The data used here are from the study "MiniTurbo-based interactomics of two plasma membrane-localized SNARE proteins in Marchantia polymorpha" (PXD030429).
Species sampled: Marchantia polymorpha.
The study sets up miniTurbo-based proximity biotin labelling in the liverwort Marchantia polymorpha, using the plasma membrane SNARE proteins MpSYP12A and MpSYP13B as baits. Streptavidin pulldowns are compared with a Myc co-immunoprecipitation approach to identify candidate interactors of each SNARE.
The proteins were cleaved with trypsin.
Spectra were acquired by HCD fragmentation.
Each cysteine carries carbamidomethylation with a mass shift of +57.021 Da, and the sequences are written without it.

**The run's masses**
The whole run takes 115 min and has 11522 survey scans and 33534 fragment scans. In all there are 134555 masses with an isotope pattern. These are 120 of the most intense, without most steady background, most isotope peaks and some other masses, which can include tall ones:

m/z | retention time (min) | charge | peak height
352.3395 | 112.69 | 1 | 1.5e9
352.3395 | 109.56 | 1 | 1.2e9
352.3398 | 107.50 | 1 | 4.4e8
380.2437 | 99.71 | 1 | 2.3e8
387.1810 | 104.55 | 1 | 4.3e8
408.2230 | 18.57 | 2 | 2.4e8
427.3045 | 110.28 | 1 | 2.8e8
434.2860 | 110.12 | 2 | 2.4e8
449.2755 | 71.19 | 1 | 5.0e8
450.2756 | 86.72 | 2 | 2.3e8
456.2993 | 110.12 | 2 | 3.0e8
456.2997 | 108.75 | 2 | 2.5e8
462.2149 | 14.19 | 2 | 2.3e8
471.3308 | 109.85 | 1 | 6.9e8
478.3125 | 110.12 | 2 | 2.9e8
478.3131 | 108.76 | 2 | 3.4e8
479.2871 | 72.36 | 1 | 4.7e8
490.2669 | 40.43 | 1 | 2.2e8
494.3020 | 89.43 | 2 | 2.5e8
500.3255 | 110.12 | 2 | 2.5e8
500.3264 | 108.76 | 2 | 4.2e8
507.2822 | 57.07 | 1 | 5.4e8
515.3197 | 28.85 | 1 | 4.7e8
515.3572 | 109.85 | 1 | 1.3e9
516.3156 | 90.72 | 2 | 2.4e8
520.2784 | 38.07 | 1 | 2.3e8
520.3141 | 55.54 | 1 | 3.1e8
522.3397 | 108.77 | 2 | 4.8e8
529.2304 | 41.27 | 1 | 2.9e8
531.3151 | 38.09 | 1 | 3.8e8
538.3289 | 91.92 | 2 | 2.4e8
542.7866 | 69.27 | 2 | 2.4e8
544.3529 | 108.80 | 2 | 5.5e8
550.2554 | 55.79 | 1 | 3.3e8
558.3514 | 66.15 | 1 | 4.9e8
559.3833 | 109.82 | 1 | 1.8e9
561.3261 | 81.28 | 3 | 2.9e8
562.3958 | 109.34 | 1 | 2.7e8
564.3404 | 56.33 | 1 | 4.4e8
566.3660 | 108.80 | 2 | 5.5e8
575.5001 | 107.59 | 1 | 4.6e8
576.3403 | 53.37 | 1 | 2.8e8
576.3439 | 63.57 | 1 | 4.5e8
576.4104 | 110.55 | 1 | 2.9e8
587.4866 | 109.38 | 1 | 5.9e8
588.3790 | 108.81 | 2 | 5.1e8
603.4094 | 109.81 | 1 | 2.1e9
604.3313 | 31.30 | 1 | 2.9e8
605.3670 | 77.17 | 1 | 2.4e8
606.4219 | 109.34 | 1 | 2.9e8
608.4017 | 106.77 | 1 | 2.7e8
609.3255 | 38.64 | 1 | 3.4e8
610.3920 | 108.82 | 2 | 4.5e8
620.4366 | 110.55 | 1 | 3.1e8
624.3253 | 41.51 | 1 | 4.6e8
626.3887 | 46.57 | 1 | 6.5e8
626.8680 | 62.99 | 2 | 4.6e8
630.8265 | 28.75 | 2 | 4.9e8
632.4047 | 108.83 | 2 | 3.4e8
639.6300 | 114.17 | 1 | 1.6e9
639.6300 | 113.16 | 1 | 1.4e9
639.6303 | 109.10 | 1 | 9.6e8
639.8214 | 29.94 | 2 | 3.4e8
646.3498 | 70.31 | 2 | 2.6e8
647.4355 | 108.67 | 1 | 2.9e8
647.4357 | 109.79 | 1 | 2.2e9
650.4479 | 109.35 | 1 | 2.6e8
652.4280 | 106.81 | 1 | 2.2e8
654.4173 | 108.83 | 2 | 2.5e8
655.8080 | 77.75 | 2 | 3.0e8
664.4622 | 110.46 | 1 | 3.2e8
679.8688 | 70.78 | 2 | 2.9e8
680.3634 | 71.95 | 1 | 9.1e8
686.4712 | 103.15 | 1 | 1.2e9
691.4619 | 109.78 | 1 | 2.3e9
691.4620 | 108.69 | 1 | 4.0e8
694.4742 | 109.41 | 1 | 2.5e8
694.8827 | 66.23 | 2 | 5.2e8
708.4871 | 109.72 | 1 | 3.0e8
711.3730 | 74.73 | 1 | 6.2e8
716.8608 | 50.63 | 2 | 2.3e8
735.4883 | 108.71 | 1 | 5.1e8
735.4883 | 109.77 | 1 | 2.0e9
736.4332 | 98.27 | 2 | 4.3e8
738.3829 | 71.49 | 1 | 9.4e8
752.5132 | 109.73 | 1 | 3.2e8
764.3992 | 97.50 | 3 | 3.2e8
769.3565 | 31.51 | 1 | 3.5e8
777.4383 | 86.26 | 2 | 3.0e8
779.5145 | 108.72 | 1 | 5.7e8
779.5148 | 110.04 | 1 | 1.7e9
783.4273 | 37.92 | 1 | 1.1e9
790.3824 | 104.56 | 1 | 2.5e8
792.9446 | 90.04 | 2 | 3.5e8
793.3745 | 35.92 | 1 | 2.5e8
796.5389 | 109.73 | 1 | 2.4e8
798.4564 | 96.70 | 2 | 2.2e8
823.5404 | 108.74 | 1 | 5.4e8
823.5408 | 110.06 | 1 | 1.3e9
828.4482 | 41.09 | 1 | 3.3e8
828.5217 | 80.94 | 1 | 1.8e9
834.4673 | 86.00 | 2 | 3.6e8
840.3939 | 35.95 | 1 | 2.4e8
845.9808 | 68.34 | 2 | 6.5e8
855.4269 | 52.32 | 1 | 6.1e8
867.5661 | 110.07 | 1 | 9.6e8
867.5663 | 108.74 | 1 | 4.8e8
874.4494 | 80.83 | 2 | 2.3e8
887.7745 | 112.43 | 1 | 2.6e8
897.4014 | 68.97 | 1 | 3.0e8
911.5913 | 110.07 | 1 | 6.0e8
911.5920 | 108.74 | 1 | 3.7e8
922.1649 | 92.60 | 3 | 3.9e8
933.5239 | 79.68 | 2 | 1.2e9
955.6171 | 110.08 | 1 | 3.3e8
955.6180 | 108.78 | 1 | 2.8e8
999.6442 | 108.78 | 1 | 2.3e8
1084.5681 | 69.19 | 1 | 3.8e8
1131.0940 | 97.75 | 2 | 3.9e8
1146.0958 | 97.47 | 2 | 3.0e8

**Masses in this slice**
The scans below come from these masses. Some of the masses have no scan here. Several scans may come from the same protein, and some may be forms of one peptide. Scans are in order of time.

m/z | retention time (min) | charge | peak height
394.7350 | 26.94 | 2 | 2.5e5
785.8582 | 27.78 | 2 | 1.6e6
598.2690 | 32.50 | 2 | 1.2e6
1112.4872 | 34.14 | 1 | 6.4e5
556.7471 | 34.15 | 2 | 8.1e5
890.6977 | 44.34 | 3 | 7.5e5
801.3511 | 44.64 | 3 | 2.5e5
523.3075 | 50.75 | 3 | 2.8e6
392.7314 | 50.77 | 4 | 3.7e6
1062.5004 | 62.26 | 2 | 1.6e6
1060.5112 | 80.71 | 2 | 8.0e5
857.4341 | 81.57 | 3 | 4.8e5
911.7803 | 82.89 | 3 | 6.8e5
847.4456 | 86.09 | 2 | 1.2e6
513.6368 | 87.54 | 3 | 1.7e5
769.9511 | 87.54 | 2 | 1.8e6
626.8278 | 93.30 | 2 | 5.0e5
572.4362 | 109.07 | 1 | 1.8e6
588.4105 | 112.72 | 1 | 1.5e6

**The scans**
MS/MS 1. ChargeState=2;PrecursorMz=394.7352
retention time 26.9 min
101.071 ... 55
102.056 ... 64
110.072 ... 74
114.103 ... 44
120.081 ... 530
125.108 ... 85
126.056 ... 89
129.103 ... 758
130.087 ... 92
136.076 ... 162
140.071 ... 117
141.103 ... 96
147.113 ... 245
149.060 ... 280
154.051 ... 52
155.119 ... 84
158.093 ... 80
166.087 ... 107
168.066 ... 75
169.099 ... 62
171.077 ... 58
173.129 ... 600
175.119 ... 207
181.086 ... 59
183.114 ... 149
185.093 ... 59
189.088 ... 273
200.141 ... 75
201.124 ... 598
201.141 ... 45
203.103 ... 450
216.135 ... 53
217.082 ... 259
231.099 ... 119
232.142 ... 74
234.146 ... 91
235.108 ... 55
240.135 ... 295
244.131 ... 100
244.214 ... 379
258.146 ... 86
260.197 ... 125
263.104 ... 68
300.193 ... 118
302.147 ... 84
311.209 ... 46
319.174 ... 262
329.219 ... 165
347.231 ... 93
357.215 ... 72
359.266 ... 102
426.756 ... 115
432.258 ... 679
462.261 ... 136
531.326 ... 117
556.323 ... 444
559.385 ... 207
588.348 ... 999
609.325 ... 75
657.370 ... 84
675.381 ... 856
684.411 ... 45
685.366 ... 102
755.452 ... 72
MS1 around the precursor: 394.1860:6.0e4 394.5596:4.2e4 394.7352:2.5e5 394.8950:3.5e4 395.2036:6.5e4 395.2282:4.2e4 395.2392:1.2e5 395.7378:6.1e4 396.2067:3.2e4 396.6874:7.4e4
Peak labels:
175.119: y1
232.142: y2
319.174: y3
432.258: y4
531.326: y5
588.348: y6
675.381: y7
201.124: b2
258.146: b3
357.215: b4
158.093: y1-NH3
302.147: y3-NH3
657.370: y7-H2O
183.114: b2-H2O
240.135: b3-H2O
173.129: a2
329.219: a4
244.131: internal-SGV
300.193: internal-VIS
Peptide candidates:
1. LSGVISGR, probability 99%

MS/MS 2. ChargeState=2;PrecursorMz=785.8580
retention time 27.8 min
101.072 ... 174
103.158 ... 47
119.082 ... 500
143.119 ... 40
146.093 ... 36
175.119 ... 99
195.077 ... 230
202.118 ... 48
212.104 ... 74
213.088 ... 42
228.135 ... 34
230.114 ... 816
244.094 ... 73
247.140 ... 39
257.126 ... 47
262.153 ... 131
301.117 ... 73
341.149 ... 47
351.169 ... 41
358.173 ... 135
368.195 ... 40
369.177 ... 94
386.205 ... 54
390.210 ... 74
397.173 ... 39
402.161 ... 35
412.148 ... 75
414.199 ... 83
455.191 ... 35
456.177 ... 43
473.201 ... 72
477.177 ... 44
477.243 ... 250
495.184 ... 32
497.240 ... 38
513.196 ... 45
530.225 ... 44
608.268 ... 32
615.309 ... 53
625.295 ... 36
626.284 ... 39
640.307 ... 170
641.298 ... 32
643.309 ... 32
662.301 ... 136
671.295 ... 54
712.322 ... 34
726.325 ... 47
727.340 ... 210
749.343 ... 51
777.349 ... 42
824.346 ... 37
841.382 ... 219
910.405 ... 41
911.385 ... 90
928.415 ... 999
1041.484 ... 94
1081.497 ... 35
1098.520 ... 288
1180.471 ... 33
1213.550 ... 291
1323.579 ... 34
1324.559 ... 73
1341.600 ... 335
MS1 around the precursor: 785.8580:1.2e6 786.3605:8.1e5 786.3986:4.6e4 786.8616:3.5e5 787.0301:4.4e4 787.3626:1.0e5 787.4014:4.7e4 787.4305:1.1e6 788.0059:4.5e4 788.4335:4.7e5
Peak labels:
175.119: y1
262.153: y2
390.210: y3
477.243: y4
640.307: y5
727.340: y6
841.382: y7
928.415: y8
1098.520: y10
1213.550: y11
1341.600: y12
230.114: b2
358.173: b3
473.201: b4
530.225: b5
643.309: b6
910.405: y8-H2O
911.385: y8-NH3
1081.497: y10-NH3
662.301: y12-H2O 2+
726.325: y13-H2O 2+
212.104: b2-H2O
213.088: b2-NH3
341.149: b3-NH3
455.191: b4-H2O
456.177: b4-NH3
513.196: b5-NH3
625.295: b6-H2O
626.284: b6-NH3
712.322: b7-H2O
202.118: a2
615.309: a6
777.349: precursor-NH3 2+
244.094: internal-QD
257.126: internal-QQ
301.117: internal-QDG
414.199: internal-QDGI
101.072: imm Q
Peptide candidates:
1. TQQDGISNSYSQSR, probability 99%

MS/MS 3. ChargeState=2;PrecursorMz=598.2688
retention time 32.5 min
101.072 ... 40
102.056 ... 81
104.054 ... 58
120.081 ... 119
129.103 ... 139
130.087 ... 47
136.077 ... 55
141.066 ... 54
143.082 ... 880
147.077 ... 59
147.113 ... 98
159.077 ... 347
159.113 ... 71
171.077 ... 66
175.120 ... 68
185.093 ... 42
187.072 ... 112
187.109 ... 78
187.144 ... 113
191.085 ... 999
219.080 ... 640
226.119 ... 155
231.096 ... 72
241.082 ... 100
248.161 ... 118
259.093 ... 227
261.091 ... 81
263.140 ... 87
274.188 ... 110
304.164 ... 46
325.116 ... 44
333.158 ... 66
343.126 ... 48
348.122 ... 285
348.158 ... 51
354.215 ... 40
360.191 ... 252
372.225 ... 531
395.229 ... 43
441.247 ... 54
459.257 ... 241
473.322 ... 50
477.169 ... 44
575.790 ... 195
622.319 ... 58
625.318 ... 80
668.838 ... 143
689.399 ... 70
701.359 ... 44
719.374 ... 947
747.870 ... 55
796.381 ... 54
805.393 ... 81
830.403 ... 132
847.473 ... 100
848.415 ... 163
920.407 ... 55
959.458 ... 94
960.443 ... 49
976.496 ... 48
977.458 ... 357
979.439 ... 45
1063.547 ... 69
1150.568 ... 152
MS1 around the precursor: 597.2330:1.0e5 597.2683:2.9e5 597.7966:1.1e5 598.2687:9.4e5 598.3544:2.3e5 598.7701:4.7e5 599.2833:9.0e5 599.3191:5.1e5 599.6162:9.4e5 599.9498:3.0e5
Peak labels:
147.113: y1
372.225: y3
459.257: y4
622.319: y5
719.374: y6
360.191: y6 2+
848.415: y7
977.458: y8
219.080: b2
348.122: b3
477.169: b4
129.103: y1-H2O
130.087: y1-NH3
354.215: y3-H2O
441.247: y4-H2O
701.359: y6-H2O
830.403: y7-H2O
191.085: a2
185.093: internal-SP
226.119: internal-PQ
231.096: internal-EE-CO
241.082: internal-EE-H2O
259.093: internal-EE
261.091: internal-ME
348.158: internal-PYS
101.072: imm Q
102.056: imm E
104.054: imm M
136.077: imm Y
Peptide candidates:
1. SMEEPYSPQK, probability 99%

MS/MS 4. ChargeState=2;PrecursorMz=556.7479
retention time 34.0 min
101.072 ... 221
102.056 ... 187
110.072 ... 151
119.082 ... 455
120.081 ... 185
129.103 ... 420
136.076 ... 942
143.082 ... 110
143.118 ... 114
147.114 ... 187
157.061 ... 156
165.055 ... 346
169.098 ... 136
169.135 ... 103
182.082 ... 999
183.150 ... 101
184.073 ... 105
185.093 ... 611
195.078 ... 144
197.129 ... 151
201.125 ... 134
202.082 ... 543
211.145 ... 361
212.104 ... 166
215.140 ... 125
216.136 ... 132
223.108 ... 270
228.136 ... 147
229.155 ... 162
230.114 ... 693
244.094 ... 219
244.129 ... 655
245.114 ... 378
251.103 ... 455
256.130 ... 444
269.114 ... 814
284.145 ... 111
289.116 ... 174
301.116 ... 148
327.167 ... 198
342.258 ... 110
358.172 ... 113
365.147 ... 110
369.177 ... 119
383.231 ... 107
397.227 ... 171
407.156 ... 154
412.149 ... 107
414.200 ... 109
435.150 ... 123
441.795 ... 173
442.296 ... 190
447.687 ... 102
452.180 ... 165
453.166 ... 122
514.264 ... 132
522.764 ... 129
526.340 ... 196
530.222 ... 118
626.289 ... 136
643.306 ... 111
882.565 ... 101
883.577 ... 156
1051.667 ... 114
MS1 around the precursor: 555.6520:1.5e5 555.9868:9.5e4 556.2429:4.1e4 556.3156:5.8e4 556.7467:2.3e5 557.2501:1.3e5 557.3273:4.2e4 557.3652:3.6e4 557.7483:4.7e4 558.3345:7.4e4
Compared with scan 2, this peptide measures about 458.22 Da lighter. The peaks in common include that scan's b2, b3, b5 and b6. Moved by the same mass: scan 2's y5 to 182.082 (y1 here), y6 to 269.114 (y2 here).
Peak labels:
182.082: y1
269.114: y2
230.114: b2
358.172: b3
530.222: b5
643.306: b6
251.103: y2-H2O
365.147: y3-H2O
452.180: y4-H2O
453.166: y4-NH3
212.104: b2-H2O
289.116: internal-SNS
301.116: internal-QDG
414.200: internal-QDGI
101.072: imm Q
136.076: imm Y
Peptide candidates:
1. TQQDGISNSY, probability 99%

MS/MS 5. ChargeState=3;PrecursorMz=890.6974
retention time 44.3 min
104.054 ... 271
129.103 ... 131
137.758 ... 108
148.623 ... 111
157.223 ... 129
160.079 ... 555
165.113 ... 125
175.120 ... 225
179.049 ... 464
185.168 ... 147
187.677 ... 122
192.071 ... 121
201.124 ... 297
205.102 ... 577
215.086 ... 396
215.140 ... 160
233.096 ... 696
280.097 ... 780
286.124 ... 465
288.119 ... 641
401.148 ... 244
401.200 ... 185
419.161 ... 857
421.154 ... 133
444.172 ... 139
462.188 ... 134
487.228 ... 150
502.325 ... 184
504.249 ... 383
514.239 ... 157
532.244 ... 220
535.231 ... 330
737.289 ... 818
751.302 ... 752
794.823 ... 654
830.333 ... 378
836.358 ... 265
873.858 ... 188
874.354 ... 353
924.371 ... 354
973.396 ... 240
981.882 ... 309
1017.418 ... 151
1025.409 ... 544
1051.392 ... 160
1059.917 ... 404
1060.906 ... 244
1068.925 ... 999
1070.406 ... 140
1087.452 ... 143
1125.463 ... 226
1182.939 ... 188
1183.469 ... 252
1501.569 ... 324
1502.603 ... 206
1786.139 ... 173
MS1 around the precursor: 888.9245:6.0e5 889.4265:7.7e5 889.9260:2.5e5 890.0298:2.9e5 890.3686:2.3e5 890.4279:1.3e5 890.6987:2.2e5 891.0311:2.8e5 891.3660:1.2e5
Peak labels:
175.120: y1
535.231: y4
737.289: y6
836.358: y7
1087.452: y9
751.302: y13 2+
794.823: y14 2+
830.333: y15 2+
873.858: y16 2+
924.371: y17 2+
981.882: y18 2+
1025.409: y19 2+
1068.925: y20 2+
1125.463: y21 2+
233.096: b2
419.161: b4
532.244: b5
1059.917: y20-H2O 2+
215.086: b2-H2O
286.124: b3-H2O
401.148: b4-H2O
514.239: b5-H2O
205.102: a2
504.249: a5
201.124: internal-LS
288.119: internal-TAD
104.054: imm M
874.354: y16 2+ 13C
Peptide candidates:
1. MTADLSSDTSASPSDDNHVSDACER isolated at M+2, probability 99%

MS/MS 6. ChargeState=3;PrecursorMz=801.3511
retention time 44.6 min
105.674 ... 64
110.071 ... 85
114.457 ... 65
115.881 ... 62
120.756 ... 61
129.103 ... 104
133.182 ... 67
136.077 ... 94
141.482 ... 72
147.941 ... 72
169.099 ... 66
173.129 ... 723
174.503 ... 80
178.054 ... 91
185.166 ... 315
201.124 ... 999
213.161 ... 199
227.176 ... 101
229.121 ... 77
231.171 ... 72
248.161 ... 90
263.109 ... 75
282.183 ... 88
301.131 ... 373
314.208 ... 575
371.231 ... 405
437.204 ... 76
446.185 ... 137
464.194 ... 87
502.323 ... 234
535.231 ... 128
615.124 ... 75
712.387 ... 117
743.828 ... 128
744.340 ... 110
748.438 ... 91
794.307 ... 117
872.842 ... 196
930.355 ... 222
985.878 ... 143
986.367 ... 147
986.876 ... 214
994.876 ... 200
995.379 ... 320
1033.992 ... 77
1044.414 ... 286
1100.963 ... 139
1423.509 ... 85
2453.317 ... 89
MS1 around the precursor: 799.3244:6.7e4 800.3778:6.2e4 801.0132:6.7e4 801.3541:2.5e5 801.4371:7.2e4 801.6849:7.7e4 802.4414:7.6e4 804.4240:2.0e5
Peak labels:
248.161: y2
872.842: y15 2+
930.355: y16 2+
994.876: y17 2+
1044.414: y18 2+
1100.963: y19 2+
201.124: b2
314.208: b3
129.103: y1-H2O
985.878: y17-H2O 2+
986.367: y17-NH3 2+
173.129: a2
185.166: internal-LV-CO
213.161: internal-LV
227.176: internal-LL
110.071: imm H
136.077: imm Y
986.876: y17-NH3 2+ 13C
995.379: y17 2+ 13C
Peptide candidates:
1. SLLVEDSAYDCSCSGKDHETK isolated at M+1, probability 90%

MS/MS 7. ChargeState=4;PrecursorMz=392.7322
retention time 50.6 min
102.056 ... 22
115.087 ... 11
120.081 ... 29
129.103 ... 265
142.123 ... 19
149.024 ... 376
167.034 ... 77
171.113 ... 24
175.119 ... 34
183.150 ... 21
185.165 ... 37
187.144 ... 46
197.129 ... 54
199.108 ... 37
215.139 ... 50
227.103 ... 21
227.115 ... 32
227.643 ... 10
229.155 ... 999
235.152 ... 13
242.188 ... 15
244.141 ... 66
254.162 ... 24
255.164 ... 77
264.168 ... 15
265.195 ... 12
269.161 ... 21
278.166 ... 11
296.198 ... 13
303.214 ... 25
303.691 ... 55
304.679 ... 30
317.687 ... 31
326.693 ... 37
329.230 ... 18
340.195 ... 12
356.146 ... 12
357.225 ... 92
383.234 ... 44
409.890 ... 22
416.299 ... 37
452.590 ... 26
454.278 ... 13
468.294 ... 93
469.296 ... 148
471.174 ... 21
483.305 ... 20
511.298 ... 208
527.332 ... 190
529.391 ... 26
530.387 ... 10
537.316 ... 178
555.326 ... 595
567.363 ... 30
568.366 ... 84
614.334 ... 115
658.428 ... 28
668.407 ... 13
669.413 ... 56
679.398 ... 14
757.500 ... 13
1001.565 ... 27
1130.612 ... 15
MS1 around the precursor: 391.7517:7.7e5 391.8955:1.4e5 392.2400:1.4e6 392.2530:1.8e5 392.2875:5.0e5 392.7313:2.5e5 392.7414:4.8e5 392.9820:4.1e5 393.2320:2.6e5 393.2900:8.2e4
Peak labels:
175.119: y1
303.214: y2
416.299: y3
265.195: y4 2+
658.428: y5
757.500: y6
1001.565: y8
1130.612: y9
614.334: y10 2+
409.890: y10 3+
452.590: y11 3+
185.165: a2
102.056: imm E
Peptide candidates:
1. VIKPEEDVEIIKR, probability 90%

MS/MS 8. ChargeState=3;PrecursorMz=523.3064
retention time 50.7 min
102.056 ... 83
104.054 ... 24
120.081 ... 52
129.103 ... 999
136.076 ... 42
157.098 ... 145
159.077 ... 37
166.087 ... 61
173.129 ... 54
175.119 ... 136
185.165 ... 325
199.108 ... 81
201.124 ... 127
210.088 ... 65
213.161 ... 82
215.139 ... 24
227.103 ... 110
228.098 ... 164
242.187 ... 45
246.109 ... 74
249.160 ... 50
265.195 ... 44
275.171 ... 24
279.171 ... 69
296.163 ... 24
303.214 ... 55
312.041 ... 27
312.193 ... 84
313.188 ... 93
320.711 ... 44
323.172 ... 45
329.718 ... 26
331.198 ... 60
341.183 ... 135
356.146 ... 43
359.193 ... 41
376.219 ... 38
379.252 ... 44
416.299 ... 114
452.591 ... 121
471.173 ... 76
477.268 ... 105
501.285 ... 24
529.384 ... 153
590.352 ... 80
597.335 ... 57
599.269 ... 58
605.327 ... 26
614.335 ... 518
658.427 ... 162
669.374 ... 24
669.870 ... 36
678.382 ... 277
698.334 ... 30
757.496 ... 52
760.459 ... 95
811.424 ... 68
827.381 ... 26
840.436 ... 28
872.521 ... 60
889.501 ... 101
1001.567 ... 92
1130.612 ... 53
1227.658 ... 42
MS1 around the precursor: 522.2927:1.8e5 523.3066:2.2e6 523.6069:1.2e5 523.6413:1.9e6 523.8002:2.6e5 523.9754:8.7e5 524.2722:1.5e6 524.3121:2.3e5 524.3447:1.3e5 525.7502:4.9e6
Same neutral mass as scan 7, in a different charge state and at about the same time. The peaks in common include scan 7's y3, y4 2+, y5, y6, y8, y9, y10 2+ and y11 3+.
Peak labels:
175.119: y1
303.214: y2
416.299: y3
529.384: y4
265.195: y4 2+
658.427: y5
329.718: y5 2+
757.496: y6
379.252: y6 2+
872.521: y7
1001.567: y8
501.285: y8 2+
1130.612: y9
1227.658: y10
614.335: y10 2+
678.382: y11 2+
452.591: y11 3+
213.161: b2
811.424: b7
320.711: y5-H2O 2+
605.327: y10-H2O 2+
669.374: y11-H2O 2+
669.870: y11-NH3 2+
275.171: b5-H2O 2+
185.165: a2
199.108: internal-PE-CO
227.103: internal-PE
242.187: internal-IK
356.146: internal-PEE
471.173: internal-PEED
102.056: imm E
Peptide candidates:
1. VIKPEEDVEIIKR, probability 99%

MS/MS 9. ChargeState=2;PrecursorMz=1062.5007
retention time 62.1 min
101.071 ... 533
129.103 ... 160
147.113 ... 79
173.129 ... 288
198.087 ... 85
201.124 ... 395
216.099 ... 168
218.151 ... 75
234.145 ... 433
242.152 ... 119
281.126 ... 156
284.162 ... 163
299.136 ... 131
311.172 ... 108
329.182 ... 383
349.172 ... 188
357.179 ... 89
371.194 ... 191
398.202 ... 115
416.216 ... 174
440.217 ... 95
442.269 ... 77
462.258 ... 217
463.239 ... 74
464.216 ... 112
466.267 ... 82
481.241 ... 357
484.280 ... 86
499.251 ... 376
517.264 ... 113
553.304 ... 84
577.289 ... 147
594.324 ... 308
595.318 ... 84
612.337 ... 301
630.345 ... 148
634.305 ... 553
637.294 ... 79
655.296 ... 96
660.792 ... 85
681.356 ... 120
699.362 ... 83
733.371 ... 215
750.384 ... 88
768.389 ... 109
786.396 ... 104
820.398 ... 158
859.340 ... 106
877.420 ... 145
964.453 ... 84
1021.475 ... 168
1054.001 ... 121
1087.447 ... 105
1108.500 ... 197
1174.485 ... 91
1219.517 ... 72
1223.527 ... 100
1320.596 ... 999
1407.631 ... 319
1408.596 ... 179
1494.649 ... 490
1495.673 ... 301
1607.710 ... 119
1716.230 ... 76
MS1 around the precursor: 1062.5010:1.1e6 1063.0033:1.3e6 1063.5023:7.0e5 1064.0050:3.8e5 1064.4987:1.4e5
Peak labels:
147.113: y1
234.145: y2
349.172: y3
462.258: y4
577.289: y5
634.305: y6
733.371: y7
820.398: y8
877.420: y9
964.453: y10
1021.475: y11
1108.500: y12
1223.527: y13
1320.596: y14
660.792: y14 2+
1407.631: y15
1494.649: y16
1607.710: y17
201.124: b2
329.182: b3
416.216: b4
517.264: b5
630.345: b6
129.103: y1-H2O
311.172: b3-H2O
398.202: b4-H2O
499.251: b5-H2O
612.337: b6-H2O
699.362: b7-H2O
786.396: b8-H2O
173.129: a2
1054.001: precursor-NH3 2+
198.087: internal-QS-H2O
216.099: internal-QS
242.152: internal-LQ
101.071: imm Q
Peptide candidates:
1. SLQSTLSSPDSGSGSVGDLDSK, probability 99%

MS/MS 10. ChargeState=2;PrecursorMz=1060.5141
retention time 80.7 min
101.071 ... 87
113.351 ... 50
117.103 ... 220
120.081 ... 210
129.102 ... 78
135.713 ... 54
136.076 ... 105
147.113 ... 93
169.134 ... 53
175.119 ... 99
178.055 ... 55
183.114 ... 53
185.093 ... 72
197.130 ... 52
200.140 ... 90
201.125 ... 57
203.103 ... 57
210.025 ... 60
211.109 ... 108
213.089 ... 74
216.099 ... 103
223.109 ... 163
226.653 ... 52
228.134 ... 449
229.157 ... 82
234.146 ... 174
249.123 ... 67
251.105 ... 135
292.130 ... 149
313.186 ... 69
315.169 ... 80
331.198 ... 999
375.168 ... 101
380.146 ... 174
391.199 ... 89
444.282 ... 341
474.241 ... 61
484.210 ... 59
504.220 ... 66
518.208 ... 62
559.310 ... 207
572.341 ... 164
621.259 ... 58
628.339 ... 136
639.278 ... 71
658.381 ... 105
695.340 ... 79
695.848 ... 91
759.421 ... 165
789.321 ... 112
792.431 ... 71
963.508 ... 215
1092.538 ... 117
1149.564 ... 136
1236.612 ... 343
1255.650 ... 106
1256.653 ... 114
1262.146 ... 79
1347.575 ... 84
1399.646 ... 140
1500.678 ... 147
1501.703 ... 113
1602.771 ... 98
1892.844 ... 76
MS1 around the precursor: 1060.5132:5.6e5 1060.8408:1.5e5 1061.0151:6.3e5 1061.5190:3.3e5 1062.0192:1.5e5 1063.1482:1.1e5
Peak labels:
147.113: y1
234.146: y2
331.198: y3
444.282: y4
559.310: y5
658.381: y6
759.421: y7
963.508: y9
1092.538: y10
1149.564: y11
1236.612: y12
228.134: b2
315.169: b3
129.102: y1-H2O
313.186: y3-H2O
211.109: b2-NH3
200.140: a2
183.114: internal-TV-H2O
185.093: internal-PS
201.125: internal-TV
203.103: internal-TT
216.099: internal-QS
223.109: internal-YS-CO
249.123: internal-FT
251.105: internal-YS
292.130: internal-SGF
101.071: imm Q
120.081: imm F
136.076: imm Y
Peptide candidates:
1. VQSGFTTYSGEGFTVDLPSK, probability 99%

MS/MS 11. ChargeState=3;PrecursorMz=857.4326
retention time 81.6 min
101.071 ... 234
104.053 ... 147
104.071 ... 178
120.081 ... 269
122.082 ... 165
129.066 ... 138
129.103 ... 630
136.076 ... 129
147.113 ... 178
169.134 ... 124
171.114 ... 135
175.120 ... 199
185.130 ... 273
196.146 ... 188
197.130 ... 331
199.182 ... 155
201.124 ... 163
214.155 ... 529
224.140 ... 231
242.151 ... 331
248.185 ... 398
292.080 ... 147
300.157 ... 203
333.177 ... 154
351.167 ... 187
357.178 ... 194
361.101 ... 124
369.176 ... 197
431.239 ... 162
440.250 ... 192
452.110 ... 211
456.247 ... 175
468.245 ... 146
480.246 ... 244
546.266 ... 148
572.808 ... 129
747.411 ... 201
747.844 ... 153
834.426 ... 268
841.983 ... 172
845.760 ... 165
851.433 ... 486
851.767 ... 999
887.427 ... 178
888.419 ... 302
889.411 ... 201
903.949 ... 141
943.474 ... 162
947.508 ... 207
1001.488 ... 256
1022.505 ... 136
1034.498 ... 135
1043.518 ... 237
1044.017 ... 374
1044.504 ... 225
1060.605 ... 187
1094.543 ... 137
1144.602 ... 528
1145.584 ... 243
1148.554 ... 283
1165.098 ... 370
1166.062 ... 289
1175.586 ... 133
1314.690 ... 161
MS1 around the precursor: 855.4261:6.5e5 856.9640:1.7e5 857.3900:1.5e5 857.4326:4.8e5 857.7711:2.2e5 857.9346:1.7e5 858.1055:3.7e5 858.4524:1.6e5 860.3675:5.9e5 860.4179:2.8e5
Peak labels:
147.113: y1
333.177: y3
480.246: y4
747.411: y7
834.426: y8
947.508: y9
1060.605: y10
943.474: y17 2+
1043.518: y19 2+
1165.098: y22 2+
242.151: b2
129.103: y1-H2O
1034.498: y19-H2O 2+
224.140: b2-H2O
369.176: b4-NH3
468.245: b5-NH3
903.949: b17-NH3 2+
101.071: a1
214.155: a2
851.433: precursor-H2O 3+
851.767: precursor-NH3 3+
300.157: internal-VEA
357.178: internal-GVEA
120.081: imm F
1044.017: y19 2+ 13C
Peptide candidates:
1. QLSGVEAICKDGHDILSPGLFGEK, probability 90%
Probable second peptide in the scan: MCCLFINDLDAGAGR (2+), giving y1 175.120, b2 292.080, y5 431.239, b3 452.110, y6 546.266, y9 888.419

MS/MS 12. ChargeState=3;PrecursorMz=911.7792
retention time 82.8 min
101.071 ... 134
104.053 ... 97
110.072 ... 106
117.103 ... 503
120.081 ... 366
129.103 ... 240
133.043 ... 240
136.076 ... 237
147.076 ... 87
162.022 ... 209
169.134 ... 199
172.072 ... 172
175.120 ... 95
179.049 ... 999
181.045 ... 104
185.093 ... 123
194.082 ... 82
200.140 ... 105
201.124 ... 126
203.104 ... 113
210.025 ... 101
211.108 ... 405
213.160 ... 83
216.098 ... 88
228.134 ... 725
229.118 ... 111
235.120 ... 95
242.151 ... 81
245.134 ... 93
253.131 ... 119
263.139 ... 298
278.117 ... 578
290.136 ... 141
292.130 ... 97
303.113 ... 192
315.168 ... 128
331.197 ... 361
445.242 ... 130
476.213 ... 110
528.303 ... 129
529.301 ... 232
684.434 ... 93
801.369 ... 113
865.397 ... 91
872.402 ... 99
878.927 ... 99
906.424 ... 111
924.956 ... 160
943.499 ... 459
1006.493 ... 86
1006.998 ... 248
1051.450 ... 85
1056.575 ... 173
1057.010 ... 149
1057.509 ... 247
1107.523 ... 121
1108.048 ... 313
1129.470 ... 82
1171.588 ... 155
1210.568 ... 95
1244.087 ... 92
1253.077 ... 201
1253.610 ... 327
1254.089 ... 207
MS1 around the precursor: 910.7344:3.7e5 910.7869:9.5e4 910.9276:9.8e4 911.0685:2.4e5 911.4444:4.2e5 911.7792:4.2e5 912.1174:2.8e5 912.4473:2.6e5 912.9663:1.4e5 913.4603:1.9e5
Peak labels:
331.197: y3
445.242: y4
943.499: y8
1056.575: y9
1171.588: y10
924.956: y17 2+
1006.493: y18 2+
1057.010: y19 2+
1107.523: y20 2+
1253.077: y23 2+
228.134: b2
315.168: b3
129.103: y1-H2O
1244.087: y23-H2O 2+
211.108: b2-NH3
200.140: a2
292.130: internal-SGF
101.071: imm Q
120.081: imm F
136.076: imm Y
1006.998: y18 2+ 13C
1057.509: y19 2+ 13C
Peptide candidates:
1. VQSGFTTYSGEGFTVDLPSKWNPSK isolated at M+1, probability 90%

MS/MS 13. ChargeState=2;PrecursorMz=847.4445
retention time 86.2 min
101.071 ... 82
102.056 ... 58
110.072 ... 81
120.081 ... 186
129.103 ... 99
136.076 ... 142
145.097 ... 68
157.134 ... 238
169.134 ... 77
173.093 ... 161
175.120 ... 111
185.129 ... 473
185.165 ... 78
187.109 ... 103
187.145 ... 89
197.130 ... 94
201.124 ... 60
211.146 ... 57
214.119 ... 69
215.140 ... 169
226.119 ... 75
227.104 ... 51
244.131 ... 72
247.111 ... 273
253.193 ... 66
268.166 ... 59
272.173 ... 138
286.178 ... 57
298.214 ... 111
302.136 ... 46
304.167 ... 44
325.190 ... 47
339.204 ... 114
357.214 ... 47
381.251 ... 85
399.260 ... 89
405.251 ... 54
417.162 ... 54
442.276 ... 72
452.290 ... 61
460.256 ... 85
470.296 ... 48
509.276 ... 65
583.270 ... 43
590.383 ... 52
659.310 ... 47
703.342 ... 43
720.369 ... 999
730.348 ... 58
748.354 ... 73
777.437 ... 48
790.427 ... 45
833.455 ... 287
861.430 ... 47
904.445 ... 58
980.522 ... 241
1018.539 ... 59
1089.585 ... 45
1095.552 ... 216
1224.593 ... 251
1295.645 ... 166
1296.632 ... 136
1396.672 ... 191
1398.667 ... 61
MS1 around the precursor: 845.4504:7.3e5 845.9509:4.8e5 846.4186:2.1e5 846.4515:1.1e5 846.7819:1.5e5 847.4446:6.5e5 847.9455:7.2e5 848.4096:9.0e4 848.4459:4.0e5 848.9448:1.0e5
Peak labels:
175.120: y1
272.173: y2
460.256: y4
720.369: y6
833.455: y7
980.522: y8
1095.552: y9
1224.593: y10
1396.672: y12
185.129: b2
298.214: b3
399.260: b4
470.296: b5
861.430: b8
703.342: y6-NH3
381.251: b4-H2O
452.290: b5-H2O
157.134: a2
145.097: internal-TA-CO
173.093: internal-TA
187.145: internal-IT-CO
197.130: internal-IT-H2O
211.146: internal-LP
215.140: internal-IT
268.166: internal-ITA-H2O
286.178: internal-ITA
302.136: internal-TAE
417.162: internal-TAED
102.056: imm E
120.081: imm F
136.076: imm Y
Peptide candidates:
1. ALITAEDFLPYSTPR, probability 99%

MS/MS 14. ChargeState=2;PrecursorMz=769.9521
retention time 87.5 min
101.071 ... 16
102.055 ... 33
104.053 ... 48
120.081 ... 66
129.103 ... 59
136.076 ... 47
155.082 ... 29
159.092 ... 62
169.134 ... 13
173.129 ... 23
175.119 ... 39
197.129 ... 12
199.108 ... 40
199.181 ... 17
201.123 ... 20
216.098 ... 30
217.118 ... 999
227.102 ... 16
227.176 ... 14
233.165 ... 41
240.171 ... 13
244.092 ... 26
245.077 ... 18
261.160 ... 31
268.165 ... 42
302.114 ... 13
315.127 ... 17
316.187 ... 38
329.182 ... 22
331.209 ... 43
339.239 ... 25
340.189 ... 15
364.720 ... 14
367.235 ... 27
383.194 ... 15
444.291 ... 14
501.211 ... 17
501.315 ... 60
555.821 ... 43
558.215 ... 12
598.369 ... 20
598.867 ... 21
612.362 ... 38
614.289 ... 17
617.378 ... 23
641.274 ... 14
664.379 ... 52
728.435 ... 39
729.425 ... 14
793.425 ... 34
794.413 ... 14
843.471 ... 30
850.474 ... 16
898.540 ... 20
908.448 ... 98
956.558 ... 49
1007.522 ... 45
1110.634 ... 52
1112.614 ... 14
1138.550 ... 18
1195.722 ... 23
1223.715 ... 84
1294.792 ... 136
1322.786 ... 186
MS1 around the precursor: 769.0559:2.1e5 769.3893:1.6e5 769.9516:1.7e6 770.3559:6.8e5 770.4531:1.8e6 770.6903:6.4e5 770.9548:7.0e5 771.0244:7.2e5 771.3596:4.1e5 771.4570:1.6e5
Peak labels:
217.118: y2
316.187: y3
261.160: b2
617.378: b5
843.471: b7
956.558: b8
1110.634: b10
555.821: b10 2+
1223.715: b11
612.362: b11 2+
1322.786: b12
102.055: y1-H2O
199.108: y2-H2O
233.165: a2
1195.722: a11
1294.792: a12
155.082: internal-PG
169.134: internal-VP-CO
173.129: internal-LS-CO
197.129: internal-VP
201.123: internal-LS
227.102: internal-PE
268.165: internal-LPG
340.189: internal-PEL
367.235: internal-PGLV
120.081: imm F
Peptide candidates:
1. LFLSRPELPGLVPT, probability 99%
Probable second peptide in the scan: GAWDAINAENEMVDEYGIGVR (3+), giving y1 175.119, y3 331.209, y4 444.291, b5 501.211, y5 501.315, y6 664.379, y7 793.425, y8 908.448, y9 1007.522, y10 1138.550

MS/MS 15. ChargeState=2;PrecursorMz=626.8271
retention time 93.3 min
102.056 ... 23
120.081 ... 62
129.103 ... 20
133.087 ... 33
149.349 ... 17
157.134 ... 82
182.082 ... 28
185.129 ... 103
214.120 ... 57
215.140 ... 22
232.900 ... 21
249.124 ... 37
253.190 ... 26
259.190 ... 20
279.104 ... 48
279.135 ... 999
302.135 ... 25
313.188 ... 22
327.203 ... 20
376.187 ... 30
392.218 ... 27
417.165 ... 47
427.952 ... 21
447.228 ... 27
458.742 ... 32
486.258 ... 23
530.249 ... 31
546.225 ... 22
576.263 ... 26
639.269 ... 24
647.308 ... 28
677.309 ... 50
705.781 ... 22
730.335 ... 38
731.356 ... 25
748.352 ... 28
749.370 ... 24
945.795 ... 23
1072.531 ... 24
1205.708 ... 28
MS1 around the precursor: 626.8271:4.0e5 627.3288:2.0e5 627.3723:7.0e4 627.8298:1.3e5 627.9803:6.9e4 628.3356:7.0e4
Peak labels:
182.082: y1
279.135: y2
392.218: y3
185.129: b2
157.134: a2
215.140: internal-IT
302.135: internal-TAE
376.187: internal-DFL
417.165: internal-TAED
102.056: imm E
120.081: imm F
Peptide candidates:
1. ALITAEDFLPY, probability 30%

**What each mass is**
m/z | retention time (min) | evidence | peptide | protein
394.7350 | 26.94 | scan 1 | LSGVISGR | TORTIFOLIA1/SINE1-2 N-terminal domain-containing protein (A0AAF6ARW8)
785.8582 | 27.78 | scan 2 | TQQDGISNSYSQSR | TORTIFOLIA1/SINE1-2 N-terminal domain-containing protein (A0AAF6ARW8)
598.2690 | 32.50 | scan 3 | SMEEPYSPQK | TORTIFOLIA1/SINE1-2 N-terminal domain-containing protein (A0AAF6ARW8)
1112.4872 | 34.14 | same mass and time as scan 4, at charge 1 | TQQDGISNSY | TORTIFOLIA1/SINE1-2 N-terminal domain-containing protein (A0AAF6ARW8)
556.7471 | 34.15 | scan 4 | TQQDGISNSY | TORTIFOLIA1/SINE1-2 N-terminal domain-containing protein (A0AAF6ARW8)
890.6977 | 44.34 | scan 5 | MTADLSSDTSASPSDDNHVSDACER isolated at M+2 | TORTIFOLIA1/SINE1-2 N-terminal domain-containing protein (A0AAF6ARW8)
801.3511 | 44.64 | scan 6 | SLLVEDSAYDCSCSGKDHETK isolated at M+1 | TORTIFOLIA1/SINE1-2 N-terminal domain-containing protein (A0AAF6ARW8)
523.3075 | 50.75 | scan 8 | VIKPEEDVEIIKR | TORTIFOLIA1/SINE1-2 N-terminal domain-containing protein (A0AAF6ARW8)
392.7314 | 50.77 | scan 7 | VIKPEEDVEIIKR | TORTIFOLIA1/SINE1-2 N-terminal domain-containing protein (A0AAF6ARW8)
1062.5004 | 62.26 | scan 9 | SLQSTLSSPDSGSGSVGDLDSK | TORTIFOLIA1/SINE1-2 N-terminal domain-containing protein (A0AAF6ARW8)
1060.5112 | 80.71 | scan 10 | VQSGFTTYSGEGFTVDLPSK | 23 kDa subunit of oxygen evolving system of photosystem II (A0A176W9F6)
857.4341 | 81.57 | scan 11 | QLSGVEAICKDGHDILSPGLFGEK | TORTIFOLIA1/SINE1-2 N-terminal domain-containing protein (A0AAF6ARW8)
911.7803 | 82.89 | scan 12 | VQSGFTTYSGEGFTVDLPSKWNPSK isolated at M+1 | 23 kDa subunit of oxygen evolving system of photosystem II (A0A176W9F6)
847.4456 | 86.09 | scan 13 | ALITAEDFLPYSTPR | TORTIFOLIA1/SINE1-2 N-terminal domain-containing protein (A0AAF6ARW8)
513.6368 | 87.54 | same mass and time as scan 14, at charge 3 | LFLSRPELPGLVPT | TORTIFOLIA1/SINE1-2 N-terminal domain-containing protein (A0AAF6ARW8)
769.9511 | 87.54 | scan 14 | LFLSRPELPGLVPT | TORTIFOLIA1/SINE1-2 N-terminal domain-containing protein (A0AAF6ARW8)
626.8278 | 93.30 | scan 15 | ALITAEDFLPY (only a guess) | TORTIFOLIA1/SINE1-2 N-terminal domain-containing protein (A0AAF6ARW8), if the peptide is right
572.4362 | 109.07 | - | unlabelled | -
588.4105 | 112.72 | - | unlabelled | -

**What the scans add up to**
- Scans 1, 2, 3, 4, 5, 6, 7, 8, 9, 11, 13 and 14: 11 peptides of TORTIFOLIA1/SINE1-2 N-terminal domain-containing protein (Mp_1g19470, A0AAF6ARW8). These scans cover residues 682-691, 694-708, 713-734, 785-809, 835-861, 866-918 and 957-970 of its 970 residues. Scan 15 may belong here too.
- Scans 10 and 12: 2 peptides of 23 kDa subunit of oxygen evolving system of photosystem II (AXG93_509s1060, A0A176W9F6). These scans cover residues 235-259 of its 407 residues.